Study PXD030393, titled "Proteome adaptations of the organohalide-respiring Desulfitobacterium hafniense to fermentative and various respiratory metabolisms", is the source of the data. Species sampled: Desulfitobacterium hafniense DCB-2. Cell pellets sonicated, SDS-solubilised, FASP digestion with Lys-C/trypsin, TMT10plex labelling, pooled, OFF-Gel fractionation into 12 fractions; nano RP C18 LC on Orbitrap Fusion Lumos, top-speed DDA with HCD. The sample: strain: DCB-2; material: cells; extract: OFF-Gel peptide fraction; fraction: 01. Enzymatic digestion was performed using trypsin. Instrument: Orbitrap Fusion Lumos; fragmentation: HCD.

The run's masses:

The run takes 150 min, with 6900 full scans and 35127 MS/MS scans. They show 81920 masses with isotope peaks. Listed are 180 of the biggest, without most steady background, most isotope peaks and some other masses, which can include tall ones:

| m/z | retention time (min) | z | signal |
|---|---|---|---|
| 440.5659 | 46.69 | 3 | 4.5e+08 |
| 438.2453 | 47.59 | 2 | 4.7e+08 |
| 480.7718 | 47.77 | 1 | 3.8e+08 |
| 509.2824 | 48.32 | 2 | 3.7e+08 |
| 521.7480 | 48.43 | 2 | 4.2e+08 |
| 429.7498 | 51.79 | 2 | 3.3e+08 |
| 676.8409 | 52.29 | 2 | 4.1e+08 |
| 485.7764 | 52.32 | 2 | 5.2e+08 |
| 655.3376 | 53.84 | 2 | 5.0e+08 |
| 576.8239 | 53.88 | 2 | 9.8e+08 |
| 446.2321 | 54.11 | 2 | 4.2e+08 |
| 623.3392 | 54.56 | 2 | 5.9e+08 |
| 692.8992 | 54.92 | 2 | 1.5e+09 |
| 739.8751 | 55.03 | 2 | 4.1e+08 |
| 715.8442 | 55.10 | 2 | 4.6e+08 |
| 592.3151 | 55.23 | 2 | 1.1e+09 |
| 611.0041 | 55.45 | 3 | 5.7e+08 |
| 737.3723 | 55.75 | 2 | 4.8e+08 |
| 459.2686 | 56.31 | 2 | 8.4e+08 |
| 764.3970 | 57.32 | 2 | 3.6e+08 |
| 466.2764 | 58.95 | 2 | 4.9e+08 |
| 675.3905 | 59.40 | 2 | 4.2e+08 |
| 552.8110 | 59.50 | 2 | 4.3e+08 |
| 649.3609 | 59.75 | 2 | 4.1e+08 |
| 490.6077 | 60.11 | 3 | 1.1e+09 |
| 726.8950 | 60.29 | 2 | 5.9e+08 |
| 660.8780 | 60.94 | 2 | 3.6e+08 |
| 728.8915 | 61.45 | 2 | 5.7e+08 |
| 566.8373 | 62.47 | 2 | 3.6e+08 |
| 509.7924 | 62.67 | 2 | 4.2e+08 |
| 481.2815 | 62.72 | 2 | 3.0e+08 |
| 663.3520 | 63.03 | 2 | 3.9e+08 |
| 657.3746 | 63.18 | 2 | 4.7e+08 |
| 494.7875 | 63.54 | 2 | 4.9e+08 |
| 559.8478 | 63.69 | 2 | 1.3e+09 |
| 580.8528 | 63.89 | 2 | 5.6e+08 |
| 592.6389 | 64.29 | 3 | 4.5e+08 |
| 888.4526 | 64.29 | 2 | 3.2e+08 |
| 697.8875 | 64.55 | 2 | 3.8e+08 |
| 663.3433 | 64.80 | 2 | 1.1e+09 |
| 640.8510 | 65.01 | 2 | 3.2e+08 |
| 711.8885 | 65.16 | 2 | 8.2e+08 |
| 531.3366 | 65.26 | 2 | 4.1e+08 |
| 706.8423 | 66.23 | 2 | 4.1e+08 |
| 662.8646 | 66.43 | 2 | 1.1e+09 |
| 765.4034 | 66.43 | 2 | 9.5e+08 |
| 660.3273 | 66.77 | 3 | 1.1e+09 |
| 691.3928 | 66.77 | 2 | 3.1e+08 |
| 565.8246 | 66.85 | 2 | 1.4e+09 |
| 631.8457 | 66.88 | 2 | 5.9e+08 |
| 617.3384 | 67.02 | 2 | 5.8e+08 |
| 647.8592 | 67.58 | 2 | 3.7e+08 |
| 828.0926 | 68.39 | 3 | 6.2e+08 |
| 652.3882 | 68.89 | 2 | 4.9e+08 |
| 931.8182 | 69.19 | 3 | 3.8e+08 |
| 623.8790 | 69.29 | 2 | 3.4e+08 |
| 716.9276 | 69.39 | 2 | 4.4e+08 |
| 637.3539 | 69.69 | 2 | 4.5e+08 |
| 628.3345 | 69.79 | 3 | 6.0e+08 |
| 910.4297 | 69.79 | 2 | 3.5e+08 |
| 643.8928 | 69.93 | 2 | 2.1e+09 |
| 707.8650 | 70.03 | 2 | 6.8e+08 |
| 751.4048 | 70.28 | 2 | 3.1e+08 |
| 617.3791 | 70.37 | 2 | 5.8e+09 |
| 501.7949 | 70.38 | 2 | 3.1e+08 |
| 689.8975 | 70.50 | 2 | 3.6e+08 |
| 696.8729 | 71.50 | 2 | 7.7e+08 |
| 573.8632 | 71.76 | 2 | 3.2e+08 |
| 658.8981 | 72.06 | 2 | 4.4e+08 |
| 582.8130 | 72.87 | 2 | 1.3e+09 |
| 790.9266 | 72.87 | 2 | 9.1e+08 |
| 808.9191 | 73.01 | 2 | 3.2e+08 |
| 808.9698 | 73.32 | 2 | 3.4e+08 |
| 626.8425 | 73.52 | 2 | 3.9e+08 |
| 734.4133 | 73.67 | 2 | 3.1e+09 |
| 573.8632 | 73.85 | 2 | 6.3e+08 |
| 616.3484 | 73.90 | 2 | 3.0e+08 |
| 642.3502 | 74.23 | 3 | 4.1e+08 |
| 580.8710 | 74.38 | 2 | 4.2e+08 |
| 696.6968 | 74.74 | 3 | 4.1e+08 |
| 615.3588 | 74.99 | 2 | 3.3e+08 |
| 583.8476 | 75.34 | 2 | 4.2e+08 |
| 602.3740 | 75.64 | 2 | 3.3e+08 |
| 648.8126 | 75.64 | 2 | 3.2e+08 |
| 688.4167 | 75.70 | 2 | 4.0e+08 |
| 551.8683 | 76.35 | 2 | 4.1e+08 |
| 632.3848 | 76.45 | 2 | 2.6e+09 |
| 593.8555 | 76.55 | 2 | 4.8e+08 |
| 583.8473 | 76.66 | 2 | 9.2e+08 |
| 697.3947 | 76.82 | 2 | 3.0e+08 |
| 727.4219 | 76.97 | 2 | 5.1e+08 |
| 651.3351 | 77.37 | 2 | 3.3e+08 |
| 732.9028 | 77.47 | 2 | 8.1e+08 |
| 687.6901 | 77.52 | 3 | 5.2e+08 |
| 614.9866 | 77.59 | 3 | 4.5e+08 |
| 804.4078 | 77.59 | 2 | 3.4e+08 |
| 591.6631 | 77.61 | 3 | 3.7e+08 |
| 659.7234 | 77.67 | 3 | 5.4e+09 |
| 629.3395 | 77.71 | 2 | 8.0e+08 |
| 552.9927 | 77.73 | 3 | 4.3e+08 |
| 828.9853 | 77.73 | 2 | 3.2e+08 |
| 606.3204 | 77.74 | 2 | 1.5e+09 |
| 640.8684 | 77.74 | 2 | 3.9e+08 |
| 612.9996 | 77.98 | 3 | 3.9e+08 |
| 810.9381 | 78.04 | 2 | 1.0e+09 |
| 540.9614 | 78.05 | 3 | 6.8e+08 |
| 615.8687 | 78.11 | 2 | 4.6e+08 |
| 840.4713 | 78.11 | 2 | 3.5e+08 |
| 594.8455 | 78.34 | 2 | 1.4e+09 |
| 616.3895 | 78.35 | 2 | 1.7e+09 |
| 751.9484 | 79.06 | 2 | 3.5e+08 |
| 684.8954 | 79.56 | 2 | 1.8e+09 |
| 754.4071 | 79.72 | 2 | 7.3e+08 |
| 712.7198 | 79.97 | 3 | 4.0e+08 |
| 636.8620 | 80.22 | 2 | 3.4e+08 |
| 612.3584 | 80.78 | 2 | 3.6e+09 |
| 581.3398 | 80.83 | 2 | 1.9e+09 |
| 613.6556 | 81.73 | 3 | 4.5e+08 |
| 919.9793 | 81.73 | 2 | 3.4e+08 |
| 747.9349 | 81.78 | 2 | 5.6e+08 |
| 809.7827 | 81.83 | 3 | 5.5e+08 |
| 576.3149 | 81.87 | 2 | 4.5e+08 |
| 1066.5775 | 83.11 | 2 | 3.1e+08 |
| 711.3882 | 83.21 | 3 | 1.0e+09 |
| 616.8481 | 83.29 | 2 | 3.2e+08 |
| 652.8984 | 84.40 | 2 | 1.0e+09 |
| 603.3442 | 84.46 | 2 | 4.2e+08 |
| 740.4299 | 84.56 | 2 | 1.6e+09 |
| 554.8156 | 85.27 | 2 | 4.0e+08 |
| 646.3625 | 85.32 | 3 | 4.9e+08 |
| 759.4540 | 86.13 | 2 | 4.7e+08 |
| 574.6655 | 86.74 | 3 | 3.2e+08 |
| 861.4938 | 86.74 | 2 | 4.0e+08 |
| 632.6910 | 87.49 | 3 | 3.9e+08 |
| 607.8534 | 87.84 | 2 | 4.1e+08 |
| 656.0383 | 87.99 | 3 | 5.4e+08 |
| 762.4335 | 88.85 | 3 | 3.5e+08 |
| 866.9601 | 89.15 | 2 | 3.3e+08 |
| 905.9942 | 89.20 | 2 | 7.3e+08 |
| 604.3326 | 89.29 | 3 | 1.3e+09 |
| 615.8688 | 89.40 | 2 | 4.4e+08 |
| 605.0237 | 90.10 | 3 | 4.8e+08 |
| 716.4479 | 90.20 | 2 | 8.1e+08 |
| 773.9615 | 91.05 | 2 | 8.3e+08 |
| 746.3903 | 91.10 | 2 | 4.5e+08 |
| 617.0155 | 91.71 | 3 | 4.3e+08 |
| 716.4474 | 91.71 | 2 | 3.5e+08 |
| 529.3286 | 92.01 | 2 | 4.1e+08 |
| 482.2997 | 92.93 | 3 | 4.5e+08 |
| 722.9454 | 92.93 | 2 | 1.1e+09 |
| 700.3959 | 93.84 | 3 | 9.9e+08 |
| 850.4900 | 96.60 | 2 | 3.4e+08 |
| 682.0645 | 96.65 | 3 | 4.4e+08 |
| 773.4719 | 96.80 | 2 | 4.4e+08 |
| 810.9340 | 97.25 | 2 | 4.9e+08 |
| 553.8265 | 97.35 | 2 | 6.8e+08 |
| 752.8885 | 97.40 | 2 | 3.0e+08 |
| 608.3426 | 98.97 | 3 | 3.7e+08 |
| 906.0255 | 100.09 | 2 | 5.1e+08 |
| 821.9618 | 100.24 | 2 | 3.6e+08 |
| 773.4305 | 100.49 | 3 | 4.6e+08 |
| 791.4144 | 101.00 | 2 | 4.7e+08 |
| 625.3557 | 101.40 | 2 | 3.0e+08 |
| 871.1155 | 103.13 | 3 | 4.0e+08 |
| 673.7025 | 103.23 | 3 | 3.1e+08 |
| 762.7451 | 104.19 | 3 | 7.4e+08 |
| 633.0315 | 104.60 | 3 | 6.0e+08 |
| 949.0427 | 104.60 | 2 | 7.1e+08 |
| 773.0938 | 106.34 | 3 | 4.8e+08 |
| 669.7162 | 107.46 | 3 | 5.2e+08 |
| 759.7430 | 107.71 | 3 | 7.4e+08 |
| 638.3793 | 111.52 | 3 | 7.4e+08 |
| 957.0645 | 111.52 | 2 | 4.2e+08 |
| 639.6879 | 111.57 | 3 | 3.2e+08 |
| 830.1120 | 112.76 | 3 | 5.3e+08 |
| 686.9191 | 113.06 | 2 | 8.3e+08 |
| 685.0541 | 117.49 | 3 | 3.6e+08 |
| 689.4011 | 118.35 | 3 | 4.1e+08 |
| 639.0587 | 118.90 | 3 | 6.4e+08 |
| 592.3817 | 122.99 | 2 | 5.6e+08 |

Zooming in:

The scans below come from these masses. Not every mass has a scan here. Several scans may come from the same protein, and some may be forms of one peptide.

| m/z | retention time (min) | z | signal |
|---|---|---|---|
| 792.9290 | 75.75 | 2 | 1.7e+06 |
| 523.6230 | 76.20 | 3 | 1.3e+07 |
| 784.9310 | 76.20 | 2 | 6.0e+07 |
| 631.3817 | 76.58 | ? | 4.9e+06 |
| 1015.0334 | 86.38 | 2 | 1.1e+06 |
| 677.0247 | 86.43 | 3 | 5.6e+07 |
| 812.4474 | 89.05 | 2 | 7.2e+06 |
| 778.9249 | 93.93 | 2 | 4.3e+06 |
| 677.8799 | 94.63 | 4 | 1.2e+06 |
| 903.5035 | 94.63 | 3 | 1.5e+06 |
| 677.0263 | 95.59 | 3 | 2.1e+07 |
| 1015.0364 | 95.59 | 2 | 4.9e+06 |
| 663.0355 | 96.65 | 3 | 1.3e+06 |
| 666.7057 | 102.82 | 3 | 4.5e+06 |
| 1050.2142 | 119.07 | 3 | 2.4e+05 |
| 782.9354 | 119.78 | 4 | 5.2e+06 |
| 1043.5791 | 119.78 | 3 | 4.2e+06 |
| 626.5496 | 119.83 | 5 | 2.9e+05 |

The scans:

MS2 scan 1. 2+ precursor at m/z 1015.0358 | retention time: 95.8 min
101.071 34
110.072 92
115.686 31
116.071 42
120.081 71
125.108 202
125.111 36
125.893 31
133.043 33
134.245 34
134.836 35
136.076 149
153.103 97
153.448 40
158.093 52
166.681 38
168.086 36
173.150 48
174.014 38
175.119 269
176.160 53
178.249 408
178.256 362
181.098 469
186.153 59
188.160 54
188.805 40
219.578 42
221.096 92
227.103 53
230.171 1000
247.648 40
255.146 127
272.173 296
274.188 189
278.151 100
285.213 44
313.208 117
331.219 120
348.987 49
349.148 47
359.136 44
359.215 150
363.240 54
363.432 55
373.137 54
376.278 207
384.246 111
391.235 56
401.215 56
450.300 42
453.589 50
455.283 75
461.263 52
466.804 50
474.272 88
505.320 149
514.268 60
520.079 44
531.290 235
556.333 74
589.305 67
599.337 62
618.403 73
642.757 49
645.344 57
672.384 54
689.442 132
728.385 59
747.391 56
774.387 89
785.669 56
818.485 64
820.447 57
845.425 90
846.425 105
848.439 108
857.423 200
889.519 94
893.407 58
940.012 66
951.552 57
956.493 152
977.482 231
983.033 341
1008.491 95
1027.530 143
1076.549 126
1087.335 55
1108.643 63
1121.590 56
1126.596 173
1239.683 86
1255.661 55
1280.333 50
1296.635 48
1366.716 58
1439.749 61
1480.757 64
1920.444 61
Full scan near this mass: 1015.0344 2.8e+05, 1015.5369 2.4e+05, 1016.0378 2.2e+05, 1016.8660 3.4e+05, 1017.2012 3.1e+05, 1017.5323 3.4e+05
Identified fragments: 175.12 y_1; 272.17 y_2; 401.22 y_3; 599.34 b_4; 728.39 b_5; 857.42 b_6; 956.49 b_7; 1027.53 b_8; 1126.60 b_9; 1239.68 b_10; 158.09 y_1-NH3; 255.15 y_2-NH3; 1108.64 y_10-CH4SO; 983.03 precursor-CH4SO++; 230.17 intact tag
Possible sequences:
1. [TMT6plex]-PASNEEVAVLLEM[Oxidation]EPR 0.90

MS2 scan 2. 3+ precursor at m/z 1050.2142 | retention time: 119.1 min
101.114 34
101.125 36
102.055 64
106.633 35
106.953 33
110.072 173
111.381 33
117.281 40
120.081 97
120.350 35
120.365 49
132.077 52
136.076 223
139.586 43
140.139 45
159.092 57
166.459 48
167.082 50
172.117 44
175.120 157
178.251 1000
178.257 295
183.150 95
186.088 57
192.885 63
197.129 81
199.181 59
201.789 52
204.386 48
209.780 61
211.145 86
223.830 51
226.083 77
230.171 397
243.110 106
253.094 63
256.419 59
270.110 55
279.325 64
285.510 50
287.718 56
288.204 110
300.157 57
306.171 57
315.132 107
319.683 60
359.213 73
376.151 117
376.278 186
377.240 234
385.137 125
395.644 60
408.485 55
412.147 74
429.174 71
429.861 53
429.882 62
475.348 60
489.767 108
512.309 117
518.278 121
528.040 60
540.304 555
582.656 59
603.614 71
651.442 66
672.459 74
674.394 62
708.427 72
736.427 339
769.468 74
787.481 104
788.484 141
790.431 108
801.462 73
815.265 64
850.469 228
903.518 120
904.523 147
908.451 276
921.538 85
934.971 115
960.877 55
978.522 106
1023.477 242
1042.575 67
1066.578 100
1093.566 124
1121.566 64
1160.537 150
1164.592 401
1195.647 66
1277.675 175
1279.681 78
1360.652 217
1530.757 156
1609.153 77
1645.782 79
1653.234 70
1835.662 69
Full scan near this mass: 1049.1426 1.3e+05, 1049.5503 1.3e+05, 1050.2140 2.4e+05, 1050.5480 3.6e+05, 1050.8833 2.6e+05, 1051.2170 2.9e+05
Identified fragments: 175.12 y_1; 288.20 y_2; 908.45 y_7; 1023.48 y_8; 1160.54 y_9; 1360.65 y_11; 1530.76 y_13; 1645.78 y_14; 377.24 b_1; 540.30 b_2; 736.43 b_4; 850.47 b_5; 978.52 b_6; 1164.59 b_8; 1277.68 b_9; 512.31 a_2; 708.43 a_4; 300.16 internal-GEI; 315.13 internal-QGE; 429.17 internal-NQGE; 102.06 Imm-E; 110.07 Imm-H; 120.08 Imm-F; 136.08 Imm-Y; 230.17 intact tag
Possible sequences:
1. [TMT6plex]-FYPVNQGEILIDGISLHDFSQEELR 0.99

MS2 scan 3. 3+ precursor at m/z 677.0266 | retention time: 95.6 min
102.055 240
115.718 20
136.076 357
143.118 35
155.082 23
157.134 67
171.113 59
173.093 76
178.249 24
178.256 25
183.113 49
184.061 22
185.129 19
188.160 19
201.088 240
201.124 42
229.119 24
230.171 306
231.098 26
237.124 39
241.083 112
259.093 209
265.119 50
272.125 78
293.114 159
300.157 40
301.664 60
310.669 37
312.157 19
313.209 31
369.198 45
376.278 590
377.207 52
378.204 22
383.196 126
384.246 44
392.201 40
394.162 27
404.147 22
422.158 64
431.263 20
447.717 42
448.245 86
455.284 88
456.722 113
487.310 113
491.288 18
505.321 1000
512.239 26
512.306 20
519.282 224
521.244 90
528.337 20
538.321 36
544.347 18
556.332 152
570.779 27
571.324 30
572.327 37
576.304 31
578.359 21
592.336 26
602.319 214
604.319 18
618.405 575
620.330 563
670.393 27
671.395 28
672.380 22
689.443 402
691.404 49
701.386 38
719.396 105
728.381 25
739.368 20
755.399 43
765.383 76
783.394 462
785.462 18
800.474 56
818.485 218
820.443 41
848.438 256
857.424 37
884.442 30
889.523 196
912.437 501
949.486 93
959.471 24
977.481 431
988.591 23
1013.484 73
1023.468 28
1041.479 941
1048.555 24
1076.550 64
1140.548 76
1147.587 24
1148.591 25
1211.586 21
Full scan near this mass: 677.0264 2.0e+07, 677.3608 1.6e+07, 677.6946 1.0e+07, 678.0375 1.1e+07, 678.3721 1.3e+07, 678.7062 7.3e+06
Identified fragments: 376.28 y_1; 505.32 y_2; 618.41 y_3; 689.44 y_4; 818.49 y_5; 889.52 y_6; 988.59 y_7; 377.21 b_1; 448.25 b_2; 519.28 b_3; 620.33 b_4; 783.39 b_5; 912.44 b_6; 1041.48 b_7; 1140.55 b_8; 1211.59 b_9; 487.31 y_2-H2O; 800.47 y_5-H2O; 384.25 b_2-CH4SO; 455.28 b_3-CH4SO; 556.33 b_4-CH4SO; 602.32 b_4-H2O; 719.40 b_5-CH4SO; 765.38 b_5-H2O; 848.44 b_6-CH4SO; 977.48 b_7-CH4SO; 1023.47 b_7-H2O; 1076.55 b_8-CH4SO; 1147.59 b_9-CH4SO; 491.29 a_3; 592.34 a_4; 755.40 a_5; 884.44 a_6; 1013.48 a_7; 143.12 internal-VA-CO; 155.08 internal-AT-H2O; 157.13 internal-AI-CO; 171.11 internal-VA; 173.09 internal-AT; 185.13 internal-AI; 201.09 internal-AE; 201.12 internal-EV-CO; 229.12 internal-EV; 231.10 internal-EE-CO; 237.12 internal-TY-CO; 241.08 internal-EE-H2O; 259.09 internal-EE; 265.12 internal-TY; 272.13 internal-AEA; 293.11 internal-YE; 300.16 internal-EVA; 394.16 internal-TYE; 404.15 internal-YEE-H2O; 422.16 internal-YEE; 102.06 Imm-E; 136.08 Imm-Y; 230.17 intact tag; 1148.59 b_9-CH4SO isotope
Possible sequences:
1. [TMT6plex]-M[Oxidation]AATYEEVAEAIEK[TMT6plex] 0.99

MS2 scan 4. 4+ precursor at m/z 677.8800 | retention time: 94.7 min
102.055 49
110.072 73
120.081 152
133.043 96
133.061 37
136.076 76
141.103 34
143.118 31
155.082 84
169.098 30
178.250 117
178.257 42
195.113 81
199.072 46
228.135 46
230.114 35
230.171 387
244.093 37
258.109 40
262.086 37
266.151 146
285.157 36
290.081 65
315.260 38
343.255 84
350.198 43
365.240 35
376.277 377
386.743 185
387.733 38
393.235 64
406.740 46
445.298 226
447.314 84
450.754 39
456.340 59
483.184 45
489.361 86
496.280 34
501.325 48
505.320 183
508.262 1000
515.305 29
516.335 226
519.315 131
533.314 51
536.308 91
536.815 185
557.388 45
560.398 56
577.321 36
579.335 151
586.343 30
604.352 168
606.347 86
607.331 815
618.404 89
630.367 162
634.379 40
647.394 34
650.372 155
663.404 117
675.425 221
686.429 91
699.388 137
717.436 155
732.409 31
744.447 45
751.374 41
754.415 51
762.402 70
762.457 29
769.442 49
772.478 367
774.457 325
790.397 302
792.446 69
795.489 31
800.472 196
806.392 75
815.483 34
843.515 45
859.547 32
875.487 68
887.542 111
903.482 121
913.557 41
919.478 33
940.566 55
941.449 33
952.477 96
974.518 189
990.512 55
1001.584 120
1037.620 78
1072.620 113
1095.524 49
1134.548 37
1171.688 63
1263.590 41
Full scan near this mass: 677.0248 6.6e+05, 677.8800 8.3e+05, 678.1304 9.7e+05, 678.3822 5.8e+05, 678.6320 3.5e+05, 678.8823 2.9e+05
Identified fragments: 376.28 y_1; 505.32 y_2; 618.40 y_3; 675.43 y_4; 772.48 y_5; 386.74 y_5++; 843.52 y_6; 940.57 y_7; 1037.62 y_8; 519.32 y_8++; 533.31 b_3; 604.35 b_4; 717.44 b_5; 774.46 b_6; 887.54 b_7; 1001.58 b_8; 1072.62 b_9; 1171.69 b_10; 515.31 b_3-H2O; 586.34 b_4-H2O; 859.55 a_7; 244.09 internal-AGD; 258.11 internal-EAG; 266.15 internal-PPA; 285.16 internal-GLN; 102.06 Imm-E; 230.17 intact tag
Possible sequences:
1. [TMT6plex]-TTTALGLNAVQEAGDPPAPGIEK[TMT6plex] 0.99

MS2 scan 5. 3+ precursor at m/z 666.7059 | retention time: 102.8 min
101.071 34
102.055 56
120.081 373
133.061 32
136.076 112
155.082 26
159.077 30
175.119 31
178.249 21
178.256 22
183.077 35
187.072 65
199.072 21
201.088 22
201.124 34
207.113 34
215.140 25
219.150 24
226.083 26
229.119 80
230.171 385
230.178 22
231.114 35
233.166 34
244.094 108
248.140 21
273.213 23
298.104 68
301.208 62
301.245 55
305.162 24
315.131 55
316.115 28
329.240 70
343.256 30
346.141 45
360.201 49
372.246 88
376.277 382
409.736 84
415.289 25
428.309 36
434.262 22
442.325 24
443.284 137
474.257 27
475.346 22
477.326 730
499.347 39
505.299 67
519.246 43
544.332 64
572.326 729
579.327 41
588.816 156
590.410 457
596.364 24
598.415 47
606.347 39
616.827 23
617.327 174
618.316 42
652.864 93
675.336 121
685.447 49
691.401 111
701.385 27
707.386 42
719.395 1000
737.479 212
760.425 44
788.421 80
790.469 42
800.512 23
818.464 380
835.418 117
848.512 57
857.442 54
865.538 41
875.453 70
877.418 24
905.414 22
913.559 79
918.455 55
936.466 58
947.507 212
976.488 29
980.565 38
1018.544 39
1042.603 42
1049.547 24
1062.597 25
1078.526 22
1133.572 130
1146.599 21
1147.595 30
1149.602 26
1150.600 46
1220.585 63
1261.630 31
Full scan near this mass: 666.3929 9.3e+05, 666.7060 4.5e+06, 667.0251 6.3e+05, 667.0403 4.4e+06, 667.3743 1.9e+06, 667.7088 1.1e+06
Identified fragments: 376.28 y_1; 477.33 y_2; 590.41 y_3; 737.48 y_4; 865.54 y_5; 980.57 y_6; 301.21 b_1; 372.25 b_2; 443.28 b_3; 572.33 b_4; 719.40 b_5; 818.46 b_6; 947.51 b_7; 1018.54 b_8; 1133.57 b_9; 1261.63 b_10; 848.51 y_5-NH3; 701.39 b_5-H2O; 273.21 a_1; 415.29 a_3; 544.33 a_4; 691.40 a_5; 790.47 a_6; 159.08 internal-AD-CO; 183.08 internal-AE-H2O; 187.07 internal-AD; 201.09 internal-AE; 201.12 internal-VE-CO; 215.14 internal-IT; 229.12 internal-VE; 244.09 internal-DQ; 298.10 internal-EAD-H2O; 315.13 internal-ADQ; 316.12 internal-EAD; 101.07 Imm-Q; 102.06 Imm-E; 120.08 Imm-F; 230.17 intact tag
Possible sequences:
1. [TMT6plex]-AAAEFVEADQFITK[TMT6plex] 0.99

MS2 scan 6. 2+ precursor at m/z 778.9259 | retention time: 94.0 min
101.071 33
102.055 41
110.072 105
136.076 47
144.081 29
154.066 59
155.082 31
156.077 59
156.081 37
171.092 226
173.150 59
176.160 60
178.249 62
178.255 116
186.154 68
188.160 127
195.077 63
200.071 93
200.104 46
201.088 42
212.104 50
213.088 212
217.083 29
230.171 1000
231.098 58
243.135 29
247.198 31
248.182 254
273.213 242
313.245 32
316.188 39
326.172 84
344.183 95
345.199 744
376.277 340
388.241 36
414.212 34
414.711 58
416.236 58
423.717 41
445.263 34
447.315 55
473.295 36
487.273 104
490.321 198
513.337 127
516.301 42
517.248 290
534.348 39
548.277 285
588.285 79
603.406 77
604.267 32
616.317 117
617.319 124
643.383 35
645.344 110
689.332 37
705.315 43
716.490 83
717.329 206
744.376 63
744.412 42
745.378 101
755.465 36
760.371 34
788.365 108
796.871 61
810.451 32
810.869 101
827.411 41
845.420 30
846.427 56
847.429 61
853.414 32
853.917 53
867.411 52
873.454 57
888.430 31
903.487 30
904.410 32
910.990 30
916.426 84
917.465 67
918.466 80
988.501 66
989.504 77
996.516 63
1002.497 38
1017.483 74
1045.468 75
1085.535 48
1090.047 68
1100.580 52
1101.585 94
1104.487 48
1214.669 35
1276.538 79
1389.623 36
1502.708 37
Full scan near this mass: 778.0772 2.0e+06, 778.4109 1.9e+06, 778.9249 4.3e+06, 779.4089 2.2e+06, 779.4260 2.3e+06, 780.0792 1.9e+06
Identified fragments: 376.28 y_1; 513.34 y_2; 755.47 y_4; 1100.58 y_7; 231.10 b_2; 344.18 b_3; 996.52 y_6-NH3; 213.09 b_2-H2O; 326.17 b_3-H2O; 102.06 a_1; 316.19 a_3; 110.07 Imm-H; 230.17 intact tag
Possible sequences:
1. [Acetyl]-STLISEELEHK[TMT6plex] 0.90

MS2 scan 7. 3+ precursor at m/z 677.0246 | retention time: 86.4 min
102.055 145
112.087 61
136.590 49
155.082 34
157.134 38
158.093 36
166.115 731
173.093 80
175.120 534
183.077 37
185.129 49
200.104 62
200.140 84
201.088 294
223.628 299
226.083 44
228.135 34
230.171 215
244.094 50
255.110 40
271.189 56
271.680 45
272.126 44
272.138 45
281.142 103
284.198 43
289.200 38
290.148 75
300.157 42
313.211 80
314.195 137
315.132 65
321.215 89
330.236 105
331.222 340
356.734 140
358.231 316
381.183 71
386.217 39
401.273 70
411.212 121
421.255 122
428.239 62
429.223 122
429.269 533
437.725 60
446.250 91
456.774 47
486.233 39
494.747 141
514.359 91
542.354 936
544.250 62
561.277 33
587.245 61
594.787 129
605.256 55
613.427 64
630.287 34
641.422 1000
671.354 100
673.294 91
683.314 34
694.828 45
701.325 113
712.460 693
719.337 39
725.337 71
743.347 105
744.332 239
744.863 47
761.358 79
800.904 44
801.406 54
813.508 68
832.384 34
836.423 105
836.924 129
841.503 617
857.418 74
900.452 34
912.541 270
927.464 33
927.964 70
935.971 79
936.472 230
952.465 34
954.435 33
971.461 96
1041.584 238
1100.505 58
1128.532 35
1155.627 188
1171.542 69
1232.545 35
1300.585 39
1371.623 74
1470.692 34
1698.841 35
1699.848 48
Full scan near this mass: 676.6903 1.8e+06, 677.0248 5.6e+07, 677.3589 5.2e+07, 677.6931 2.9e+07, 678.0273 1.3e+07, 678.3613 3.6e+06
Identified fragments: 175.12 y_1; 331.22 y_2; 166.12 y_2++; 446.25 y_3; 223.63 y_3++; 561.28 y_4; 281.14 y_4++; 761.36 y_6; 381.18 y_6++; 437.73 y_7++; 494.75 y_8++; 594.79 y_10++; 694.83 y_12++; 800.90 y_14++; 836.42 y_15++; 358.23 b_1; 429.27 b_2; 542.35 b_3; 641.42 b_4; 712.46 b_5; 841.50 b_6; 912.54 b_7; 1041.58 b_8; 1155.63 b_9; 1698.84 b_14; 158.09 y_1-NH3; 313.21 y_2-H2O; 314.20 y_2-NH3; 428.24 y_3-H2O; 429.22 y_3-NH3; 544.25 y_4-NH3; 272.14 y_4-H2O++; 673.29 y_5-NH3; 743.35 y_6-H2O; 744.33 y_6-NH3; 857.42 y_7-NH3; 971.46 y_8-NH3; 486.23 y_8-NH3++; 1100.51 y_9-NH3; 1171.54 y_10-NH3; 1300.59 y_11-NH3; 1371.62 y_12-NH3; 1470.69 y_13-NH3; 330.24 a_1; 401.27 a_2; 514.36 a_3; 613.43 a_4; 813.51 a_6; 671.35 precursor-NH3+++; 157.13 internal-AL-CO; 173.09 internal-AE-CO; 183.08 internal-AE-H2O; 185.13 internal-AL; 200.14 internal-NI-CO; 201.09 internal-AE; 226.08 internal-EN-H2O; 228.14 internal-NI; 244.09 internal-EN; 272.13 internal-AEA; 284.20 internal-ALV; 300.16 internal-VAE; 315.13 internal-AEN; 102.06 Imm-E; 112.09 Imm-R-NH3; 230.17 intact tag; 801.41 y_14++ isotope; 836.92 y_15++ isotope; 1699.85 b_14 isotope
Possible sequences:
1. [TMT6plex]-QALVAEAENIAEDDRR 0.99

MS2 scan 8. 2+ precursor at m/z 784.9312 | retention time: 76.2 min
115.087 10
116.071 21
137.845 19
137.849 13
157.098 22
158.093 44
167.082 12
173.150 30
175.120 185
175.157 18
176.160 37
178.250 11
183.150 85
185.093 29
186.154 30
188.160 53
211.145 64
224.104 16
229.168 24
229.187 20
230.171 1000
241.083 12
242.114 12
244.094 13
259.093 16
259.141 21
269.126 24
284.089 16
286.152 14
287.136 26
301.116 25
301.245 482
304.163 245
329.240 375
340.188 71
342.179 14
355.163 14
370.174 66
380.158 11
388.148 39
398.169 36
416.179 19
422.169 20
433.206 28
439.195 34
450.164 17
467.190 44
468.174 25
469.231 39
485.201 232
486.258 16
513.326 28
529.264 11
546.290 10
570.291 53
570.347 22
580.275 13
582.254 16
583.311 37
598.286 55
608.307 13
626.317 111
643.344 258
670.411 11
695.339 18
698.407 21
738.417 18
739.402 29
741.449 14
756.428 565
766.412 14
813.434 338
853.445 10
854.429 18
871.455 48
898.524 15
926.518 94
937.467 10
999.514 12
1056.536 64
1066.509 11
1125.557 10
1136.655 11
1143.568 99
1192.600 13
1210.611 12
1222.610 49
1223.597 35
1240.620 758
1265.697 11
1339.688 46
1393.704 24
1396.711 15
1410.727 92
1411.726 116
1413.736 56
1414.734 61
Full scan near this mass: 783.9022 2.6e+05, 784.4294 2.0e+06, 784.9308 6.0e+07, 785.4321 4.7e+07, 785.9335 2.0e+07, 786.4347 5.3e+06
Identified fragments: 175.12 y_1; 304.16 y_2; 433.21 y_3; 546.29 y_4; 643.34 y_5; 756.43 y_6; 871.46 y_7; 999.51 y_8; 1056.54 y_9; 1143.57 y_10; 1240.62 y_11; 329.24 b_1; 513.33 b_3; 570.35 b_4; 698.41 b_5; 813.43 b_6; 926.52 b_7; 1136.66 b_9; 1265.70 b_10; 158.09 y_1-NH3; 286.15 y_2-H2O; 287.14 y_2-NH3; 416.18 y_3-NH3; 529.26 y_4-NH3; 626.32 y_5-NH3; 738.42 y_6-H2O; 739.40 y_6-NH3; 853.45 y_7-H2O; 854.43 y_7-NH3; 1125.56 y_10-H2O; 1222.61 y_11-H2O; 1223.60 y_11-NH3; 301.25 a_1; 670.41 a_5; 898.52 a_7; 157.10 internal-PS-CO; 167.08 internal-PS-H2O; 183.15 internal-IP-CO; 185.09 internal-PS; 211.15 internal-IP; 224.10 internal-PSG-H2O; 241.08 internal-EE-H2O; 242.11 internal-PSG; 244.09 internal-QD; 259.09 internal-EE; 301.12 internal-GQD; 340.19 internal-PIE; 370.17 internal-PSGQ; 388.15 internal-SGQD; 469.23 internal-PIEE; 485.20 internal-PSGQD; 598.29 internal-PSGQDI; 230.17 intact tag
Possible sequences:
1. [TMT6plex]-VPSGQDIPIEER 0.99

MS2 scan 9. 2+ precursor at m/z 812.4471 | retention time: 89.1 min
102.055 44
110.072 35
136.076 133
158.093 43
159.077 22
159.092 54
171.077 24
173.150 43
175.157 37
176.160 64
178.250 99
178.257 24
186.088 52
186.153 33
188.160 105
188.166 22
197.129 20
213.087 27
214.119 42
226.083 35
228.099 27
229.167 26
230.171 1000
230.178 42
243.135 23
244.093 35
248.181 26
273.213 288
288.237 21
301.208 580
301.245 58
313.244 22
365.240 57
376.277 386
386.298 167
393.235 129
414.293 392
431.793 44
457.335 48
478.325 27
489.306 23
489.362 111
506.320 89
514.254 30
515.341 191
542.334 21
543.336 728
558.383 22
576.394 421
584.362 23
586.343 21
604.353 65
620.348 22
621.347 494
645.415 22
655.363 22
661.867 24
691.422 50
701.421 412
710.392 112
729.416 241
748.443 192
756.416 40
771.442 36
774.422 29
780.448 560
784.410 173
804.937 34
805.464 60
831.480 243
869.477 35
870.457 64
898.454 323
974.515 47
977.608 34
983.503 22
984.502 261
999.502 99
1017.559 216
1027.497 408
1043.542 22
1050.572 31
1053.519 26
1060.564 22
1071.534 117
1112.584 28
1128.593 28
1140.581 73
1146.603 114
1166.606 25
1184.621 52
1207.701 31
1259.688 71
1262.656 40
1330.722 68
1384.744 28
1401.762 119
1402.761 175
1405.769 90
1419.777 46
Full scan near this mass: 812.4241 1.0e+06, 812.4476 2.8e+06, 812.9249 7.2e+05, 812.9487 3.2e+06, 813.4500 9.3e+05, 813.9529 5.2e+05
Identified fragments: 376.28 y_1; 489.36 y_2; 576.39 y_3; 691.42 y_4; 748.44 y_5; 301.21 b_1; 414.29 b_2; 543.34 b_3; 729.42 b_4; 558.38 y_3-H2O; 831.48 y_6-CH4SO; 1017.56 y_7-CH4SO; 1146.60 y_8-CH4SO; 1259.69 y_9-CH4SO; 869.48 b_6-CH4SO; 984.50 b_7-CH4SO; 1071.53 b_8-CH4SO; 1184.62 b_9-CH4SO; 273.21 a_1; 386.30 a_2; 515.34 a_3; 701.42 a_4; 780.45 precursor-CH4SO++; 102.06 Imm-E; 159.09 Imm-W; 230.17 intact tag
Possible sequences:
1. [TMT6plex]-ALEWM[Oxidation]GDSLK[TMT6plex] 0.99
Probable co-eluting peptide: [TMT6plex]-YIDYNEIVNAGSTGTPDTEDEK[TMT6plex]K[TMT6plex], charge 4, m/z 812.42; its peaks: 506.32 b_2; 621.35 b_3; 784.41 b_4; 898.45 b_5; 977.61 y_4; 1027.50 b_6; 1140.58 b_7; 1207.70 y_6; 1419.78 y_8

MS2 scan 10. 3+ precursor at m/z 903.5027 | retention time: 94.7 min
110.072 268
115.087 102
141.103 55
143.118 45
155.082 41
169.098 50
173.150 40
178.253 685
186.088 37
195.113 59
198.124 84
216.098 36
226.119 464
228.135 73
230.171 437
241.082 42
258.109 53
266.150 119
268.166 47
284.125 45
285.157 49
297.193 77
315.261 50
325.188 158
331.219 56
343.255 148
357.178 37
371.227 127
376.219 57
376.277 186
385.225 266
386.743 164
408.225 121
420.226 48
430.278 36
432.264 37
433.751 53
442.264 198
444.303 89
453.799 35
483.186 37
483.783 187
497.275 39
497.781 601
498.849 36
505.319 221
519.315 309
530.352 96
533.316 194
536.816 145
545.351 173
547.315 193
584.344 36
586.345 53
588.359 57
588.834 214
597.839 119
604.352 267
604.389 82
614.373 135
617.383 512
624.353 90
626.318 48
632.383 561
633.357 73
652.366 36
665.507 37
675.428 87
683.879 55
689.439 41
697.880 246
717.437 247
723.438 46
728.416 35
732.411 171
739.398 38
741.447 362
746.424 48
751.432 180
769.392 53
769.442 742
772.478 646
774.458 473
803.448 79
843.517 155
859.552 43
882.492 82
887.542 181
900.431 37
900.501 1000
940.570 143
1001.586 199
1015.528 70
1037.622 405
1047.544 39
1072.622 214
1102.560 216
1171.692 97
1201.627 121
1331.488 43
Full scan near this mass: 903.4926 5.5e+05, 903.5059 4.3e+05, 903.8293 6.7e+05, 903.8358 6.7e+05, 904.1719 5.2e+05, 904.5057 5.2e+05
Same neutral mass as scan 4, in a different charge state and at about the same time. Shared peaks include that scan's y_2, y_4, y_5, y_5++, y_6, y_7, y_8 and y_8++.
Identified fragments: 376.28 y_1; 505.32 y_2; 675.43 y_4; 772.48 y_5; 386.74 y_5++; 843.52 y_6; 940.57 y_7; 1037.62 y_8; 519.32 y_8++; 331.22 b_1; 432.26 b_2; 533.32 b_3; 604.35 b_4; 717.44 b_5; 774.46 b_6; 887.54 b_7; 1001.59 b_8; 1072.62 b_9; 1171.69 b_10; 586.35 b_4-H2O; 689.44 a_5; 859.55 a_7; 226.12 internal-APG; 258.11 internal-EAG; 266.15 internal-PPA; 268.17 internal-PGI; 285.16 internal-GLN; 357.18 internal-VQE; 420.23 internal-PPAPG; 230.17 intact tag
Possible sequences:
1. [TMT6plex]-TTTALGLNAVQEAGDPPAPGIEK[TMT6plex] 0.99

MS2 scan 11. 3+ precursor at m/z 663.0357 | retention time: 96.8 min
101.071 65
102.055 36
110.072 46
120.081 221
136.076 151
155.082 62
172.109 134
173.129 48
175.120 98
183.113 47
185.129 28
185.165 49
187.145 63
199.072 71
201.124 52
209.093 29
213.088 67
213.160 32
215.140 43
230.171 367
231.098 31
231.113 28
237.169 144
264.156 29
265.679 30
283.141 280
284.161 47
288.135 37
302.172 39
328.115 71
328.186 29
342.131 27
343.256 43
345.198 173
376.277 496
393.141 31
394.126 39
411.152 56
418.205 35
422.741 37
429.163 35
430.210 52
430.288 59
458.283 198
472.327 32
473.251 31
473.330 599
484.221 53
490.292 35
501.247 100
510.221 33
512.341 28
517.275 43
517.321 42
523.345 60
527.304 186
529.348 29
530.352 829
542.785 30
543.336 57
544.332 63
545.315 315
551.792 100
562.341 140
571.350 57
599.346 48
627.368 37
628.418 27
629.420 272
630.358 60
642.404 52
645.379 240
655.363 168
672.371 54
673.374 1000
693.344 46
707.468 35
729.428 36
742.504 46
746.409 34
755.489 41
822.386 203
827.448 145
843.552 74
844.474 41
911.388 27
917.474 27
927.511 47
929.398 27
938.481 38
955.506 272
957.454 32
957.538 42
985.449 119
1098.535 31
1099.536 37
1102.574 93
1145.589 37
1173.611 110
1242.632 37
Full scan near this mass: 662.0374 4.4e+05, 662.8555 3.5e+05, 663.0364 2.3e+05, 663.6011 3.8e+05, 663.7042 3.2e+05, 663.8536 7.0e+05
Identified fragments: 175.12 y_1; 418.21 y_4; 517.28 y_5; 630.36 y_6; 729.43 y_7; 957.54 y_9; 343.26 b_1; 490.29 b_2; 746.41 b_4; 917.47 b_6; 1145.59 b_8; 527.30 y_10-NH3++; 101.07 Imm-Q; 230.17 intact tag
Possible sequences:
1. [TMT6plex]-LM[Oxidation]QQGNIDLVIVGADR 0.90

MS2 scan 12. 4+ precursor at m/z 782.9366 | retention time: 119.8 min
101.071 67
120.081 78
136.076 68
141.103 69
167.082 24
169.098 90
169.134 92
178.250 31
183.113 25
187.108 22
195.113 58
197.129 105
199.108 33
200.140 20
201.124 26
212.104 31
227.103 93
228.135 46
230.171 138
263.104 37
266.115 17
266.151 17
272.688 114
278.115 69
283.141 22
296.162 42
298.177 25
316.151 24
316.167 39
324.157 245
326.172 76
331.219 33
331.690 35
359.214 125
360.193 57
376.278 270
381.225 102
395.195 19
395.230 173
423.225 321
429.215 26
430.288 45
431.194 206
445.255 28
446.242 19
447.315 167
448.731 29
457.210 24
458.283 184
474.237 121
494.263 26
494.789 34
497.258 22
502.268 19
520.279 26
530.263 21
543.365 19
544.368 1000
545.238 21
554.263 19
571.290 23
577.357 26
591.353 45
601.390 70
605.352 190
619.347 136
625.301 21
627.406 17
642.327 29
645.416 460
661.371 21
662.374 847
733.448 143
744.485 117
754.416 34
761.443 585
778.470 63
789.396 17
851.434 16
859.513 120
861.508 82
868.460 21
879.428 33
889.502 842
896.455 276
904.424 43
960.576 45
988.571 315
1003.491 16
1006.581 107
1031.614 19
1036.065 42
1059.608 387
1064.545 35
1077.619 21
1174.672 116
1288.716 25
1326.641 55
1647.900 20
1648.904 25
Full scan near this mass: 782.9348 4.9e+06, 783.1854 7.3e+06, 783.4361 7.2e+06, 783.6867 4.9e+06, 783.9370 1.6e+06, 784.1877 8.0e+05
Identified fragments: 376.28 y_1; 447.32 y_2; 544.37 y_3; 272.69 y_3++; 645.42 y_4; 744.49 y_5; 859.51 y_6; 1006.58 y_7; 1077.62 y_8; 1174.67 y_9; 1288.72 y_10; 1647.90 y_13; 359.21 b_1; 458.28 b_2; 605.35 b_3; 662.37 b_4; 761.44 b_5; 889.50 b_6; 988.57 b_7; 1059.61 b_8; 627.41 y_4-H2O; 494.79 y_7-H2O++; 331.22 a_1; 430.29 a_2; 577.36 a_3; 733.45 a_5; 861.51 a_6; 960.58 a_7; 1031.61 a_8; 141.10 internal-AP-CO; 169.10 internal-AP; 169.13 internal-VP-CO; 183.11 internal-VT-H2O; 195.11 internal-PP; 197.13 internal-VP; 199.11 internal-TP; 200.14 internal-VQ-CO; 201.12 internal-VT; 212.10 internal-NP; 227.10 internal-PE; 228.14 internal-VQ; 263.10 internal-FD; 266.15 internal-APP; 278.12 internal-YN; 283.14 internal-NPA; 298.18 internal-VTP; 316.15 internal-DVT; 316.17 internal-PAF; 324.16 internal-PPE; 326.17 internal-PEV; 360.19 internal-PVY; 395.20 internal-APPE; 423.23 internal-PPEV; 431.19 internal-PAFD; 474.24 internal-PVYN; 520.28 internal-PPEVP; 530.26 internal-PAFDV; 571.29 internal-PVYNP; 619.35 internal-PPEVPV; 642.33 internal-PVYNPA; 101.07 Imm-Q; 120.08 Imm-F; 136.08 Imm-Y; 230.17 intact tag; 1648.90 y_13 isotope
Possible sequences:
1. [TMT6plex]-EVFGVQVAPPEVPVYNPAFDVTPAK[TMT6plex] 0.99

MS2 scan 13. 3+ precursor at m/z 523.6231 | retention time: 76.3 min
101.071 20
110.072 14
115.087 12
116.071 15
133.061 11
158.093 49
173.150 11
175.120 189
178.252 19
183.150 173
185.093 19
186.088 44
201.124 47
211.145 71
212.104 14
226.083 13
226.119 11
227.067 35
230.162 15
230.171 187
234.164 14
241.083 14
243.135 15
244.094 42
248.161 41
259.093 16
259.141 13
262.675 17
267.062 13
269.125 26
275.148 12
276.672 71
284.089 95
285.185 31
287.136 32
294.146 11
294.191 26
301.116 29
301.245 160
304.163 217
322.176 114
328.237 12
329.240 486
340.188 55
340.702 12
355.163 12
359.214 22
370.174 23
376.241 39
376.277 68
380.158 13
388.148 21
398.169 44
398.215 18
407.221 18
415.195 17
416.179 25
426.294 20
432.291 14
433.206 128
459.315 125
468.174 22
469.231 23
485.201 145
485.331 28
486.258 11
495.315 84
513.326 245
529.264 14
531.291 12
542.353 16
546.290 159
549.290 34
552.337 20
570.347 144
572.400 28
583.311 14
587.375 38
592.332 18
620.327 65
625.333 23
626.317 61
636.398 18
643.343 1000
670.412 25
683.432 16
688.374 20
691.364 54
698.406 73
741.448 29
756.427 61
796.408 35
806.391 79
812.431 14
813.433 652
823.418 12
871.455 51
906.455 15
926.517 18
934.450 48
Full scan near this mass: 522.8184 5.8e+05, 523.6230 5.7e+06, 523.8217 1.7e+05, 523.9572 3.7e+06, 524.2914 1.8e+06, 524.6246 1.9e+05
Same neutral mass as scan 8, at another charge and at about the same time. Shared peaks include scan 8's b_7, y_1, y_2, y_3, y_4, y_5, y_6 and y_7.
Identified fragments: 175.12 y_1; 304.16 y_2; 433.21 y_3; 546.29 y_4; 643.34 y_5; 322.18 y_5++; 756.43 y_6; 871.46 y_7; 329.24 b_1; 426.29 b_2; 513.33 b_3; 570.35 b_4; 698.41 b_5; 813.43 b_6; 926.52 b_7; 158.09 y_1-NH3; 287.14 y_2-NH3; 415.20 y_3-H2O; 416.18 y_3-NH3; 529.26 y_4-NH3; 625.33 y_5-H2O; 626.32 y_5-NH3; 495.32 b_3-H2O; 552.34 b_4-H2O; 796.41 b_6-NH3; 301.25 a_1; 485.33 a_3; 542.35 a_4; 670.41 a_5; 183.15 internal-IP-CO; 185.09 internal-PS; 186.09 internal-GQ; 211.15 internal-IP; 241.08 internal-EE-H2O; 243.14 internal-IE; 244.09 internal-QD; 259.09 internal-EE; 301.12 internal-GQD; 340.19 internal-PIE; 370.17 internal-PSGQ; 388.15 internal-SGQD; 469.23 internal-PIEE; 485.20 internal-PSGQD; 101.07 Imm-Q; 230.17 intact tag
Possible sequences:
1. [TMT6plex]-VPSGQDIPIEER 0.99

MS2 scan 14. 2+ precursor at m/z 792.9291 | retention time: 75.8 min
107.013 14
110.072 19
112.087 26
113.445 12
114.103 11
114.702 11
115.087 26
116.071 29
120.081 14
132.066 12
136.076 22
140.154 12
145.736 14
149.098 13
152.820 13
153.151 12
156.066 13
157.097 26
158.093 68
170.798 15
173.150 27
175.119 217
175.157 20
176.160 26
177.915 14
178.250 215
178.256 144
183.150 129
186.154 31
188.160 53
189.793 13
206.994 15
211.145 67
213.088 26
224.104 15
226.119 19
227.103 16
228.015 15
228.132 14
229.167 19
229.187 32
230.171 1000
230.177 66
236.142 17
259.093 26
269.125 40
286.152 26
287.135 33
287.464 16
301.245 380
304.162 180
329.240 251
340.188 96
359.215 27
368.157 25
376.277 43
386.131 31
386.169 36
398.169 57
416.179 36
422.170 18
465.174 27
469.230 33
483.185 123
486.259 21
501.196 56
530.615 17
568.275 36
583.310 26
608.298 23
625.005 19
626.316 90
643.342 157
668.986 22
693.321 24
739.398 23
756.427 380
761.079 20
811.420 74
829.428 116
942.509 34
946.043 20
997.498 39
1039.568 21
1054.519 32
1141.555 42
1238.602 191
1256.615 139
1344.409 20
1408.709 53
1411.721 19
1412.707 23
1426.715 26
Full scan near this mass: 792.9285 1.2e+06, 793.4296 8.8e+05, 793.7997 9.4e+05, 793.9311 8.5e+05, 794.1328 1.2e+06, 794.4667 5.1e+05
Identified fragments: none made
Possible sequences: no reliable match

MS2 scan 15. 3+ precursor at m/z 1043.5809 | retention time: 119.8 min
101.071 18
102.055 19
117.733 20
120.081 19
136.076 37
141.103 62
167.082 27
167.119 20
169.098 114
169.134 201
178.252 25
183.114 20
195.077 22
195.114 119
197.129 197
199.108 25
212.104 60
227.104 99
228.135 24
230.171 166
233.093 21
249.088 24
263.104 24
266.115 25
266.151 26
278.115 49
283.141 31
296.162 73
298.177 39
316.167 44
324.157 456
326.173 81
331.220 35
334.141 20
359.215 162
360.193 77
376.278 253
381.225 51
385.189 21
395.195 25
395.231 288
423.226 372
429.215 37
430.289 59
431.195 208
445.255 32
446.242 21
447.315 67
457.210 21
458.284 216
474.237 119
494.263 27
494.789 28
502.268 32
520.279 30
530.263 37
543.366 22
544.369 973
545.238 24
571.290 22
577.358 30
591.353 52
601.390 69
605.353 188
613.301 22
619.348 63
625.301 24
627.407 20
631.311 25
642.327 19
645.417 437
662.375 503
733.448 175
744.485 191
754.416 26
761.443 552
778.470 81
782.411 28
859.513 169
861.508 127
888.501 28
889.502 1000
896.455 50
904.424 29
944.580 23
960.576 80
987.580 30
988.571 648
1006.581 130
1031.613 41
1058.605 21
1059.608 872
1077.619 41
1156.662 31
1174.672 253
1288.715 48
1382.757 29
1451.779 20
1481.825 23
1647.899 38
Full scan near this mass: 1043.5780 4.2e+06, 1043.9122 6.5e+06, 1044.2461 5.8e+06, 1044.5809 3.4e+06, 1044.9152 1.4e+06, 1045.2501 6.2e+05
The same neutral mass as scan 12, at another charge and at about the same time. Recurring here: that scan's y_4, y_5, y_6, y_7, y_8, y_9, y_10 and y_13.
Identified fragments: 376.28 y_1; 447.32 y_2; 544.37 y_3; 645.42 y_4; 744.49 y_5; 859.51 y_6; 1006.58 y_7; 1077.62 y_8; 1174.67 y_9; 1288.72 y_10; 1451.78 y_11; 1647.90 y_13; 359.22 b_1; 458.28 b_2; 605.35 b_3; 662.38 b_4; 761.44 b_5; 889.50 b_6; 988.57 b_7; 1059.61 b_8; 1156.66 b_9; 1382.76 b_11; 1481.83 b_12; 627.41 y_4-H2O; 494.79 y_7-H2O++; 331.22 a_1; 430.29 a_2; 577.36 a_3; 733.45 a_5; 861.51 a_6; 960.58 a_7; 1031.61 a_8; 141.10 internal-AP-CO; 167.12 internal-PP-CO; 169.10 internal-AP; 169.13 internal-VP-CO; 195.11 internal-PP; 197.13 internal-VP; 199.11 internal-TP; 212.10 internal-NP; 227.10 internal-PE; 228.14 internal-VQ; 263.10 internal-FD; 266.15 internal-APP; 278.12 internal-YN; 283.14 internal-NPA; 298.18 internal-VTP; 316.17 internal-PAF; 324.16 internal-PPE; 326.17 internal-PEV; 334.14 internal-AFD; 360.19 internal-PVY; 395.20 internal-APPE; 423.23 internal-PPEV; 431.20 internal-PAFD; 474.24 internal-PVYN; 520.28 internal-PPEVP; 530.26 internal-PAFDV; 571.29 internal-PVYNP; 619.35 internal-PPEVPV; 631.31 internal-PAFDVT; 642.33 internal-PVYNPA; 101.07 Imm-Q; 102.06 Imm-E; 120.08 Imm-F; 136.08 Imm-Y; 230.17 intact tag
Possible sequences:
1. [TMT6plex]-EVFGVQVAPPEVPVYNPAFDVTPAK[TMT6plex] 0.99

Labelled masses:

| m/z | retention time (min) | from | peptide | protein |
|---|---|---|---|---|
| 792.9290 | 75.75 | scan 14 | unlabelled | - |
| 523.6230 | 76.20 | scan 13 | [TMT6plex]-VPSGQDIPIEER | mtnA |
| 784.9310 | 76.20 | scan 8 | [TMT6plex]-VPSGQDIPIEER | mtnA |
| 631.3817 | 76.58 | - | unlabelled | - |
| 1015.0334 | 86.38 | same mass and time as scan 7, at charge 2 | [TMT6plex]-QALVAEAENIAEDDRR | mtnA |
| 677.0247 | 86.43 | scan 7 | [TMT6plex]-QALVAEAENIAEDDRR | mtnA |
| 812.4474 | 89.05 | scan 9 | [TMT6plex]-ALEWM[Oxidation]GDSLK[TMT6plex] | mtnA |
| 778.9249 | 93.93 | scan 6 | [Acetyl]-STLISEELEHK[TMT6plex] | ABC transporter related (B8FXF2) |
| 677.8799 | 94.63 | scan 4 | [TMT6plex]-TTTALGLNAVQEAGDPPAPGIEK[TMT6plex] | ABC transporter related (B8FXF2) |
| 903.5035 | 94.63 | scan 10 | [TMT6plex]-TTTALGLNAVQEAGDPPAPGIEK[TMT6plex] | ABC transporter related (B8FXF2) |
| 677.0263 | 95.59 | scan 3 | [TMT6plex]-M[Oxidation]AATYEEVAEAIEK[TMT6plex] | mtnA |
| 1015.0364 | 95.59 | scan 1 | [TMT6plex]-PASNEEVAVLLEM[Oxidation]EPR | - |
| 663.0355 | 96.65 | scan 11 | [TMT6plex]-LM[Oxidation]QQGNIDLVIVGADR | mtnA |
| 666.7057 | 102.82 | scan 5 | [TMT6plex]-AAAEFVEADQFITK[TMT6plex] | ABC transporter related (B8FXF2) |
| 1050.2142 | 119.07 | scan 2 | [TMT6plex]-FYPVNQGEILIDGISLHDFSQEELR | ABC transporter related (B8FXF2) |
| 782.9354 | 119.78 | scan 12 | [TMT6plex]-EVFGVQVAPPEVPVYNPAFDVTPAK[TMT6plex] | mtnA |
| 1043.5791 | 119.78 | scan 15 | [TMT6plex]-EVFGVQVAPPEVPVYNPAFDVTPAK[TMT6plex] | mtnA |
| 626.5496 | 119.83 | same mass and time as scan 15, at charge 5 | [TMT6plex]-EVFGVQVAPPEVPVYNPAFDVTPAK[TMT6plex] | mtnA |

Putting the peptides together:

- Scans 2, 4, 5, 6 and 10: 4 peptides of ABC transporter related (Dhaf_2848, B8FXF2). These scans cover residues 2-12, 339-361, 413-437 and 472-485 of its 606 residues.
- Scans 3, 7, 8, 9, 11, 12, 13 and 15: 6 peptides of Methylthioribose-1-phosphate isomerase (mtnA, B8FRM1). These scans cover residues 3-12, 27-40, 117-132, 221-236, 276-287 and 294-318 of its 345 residues.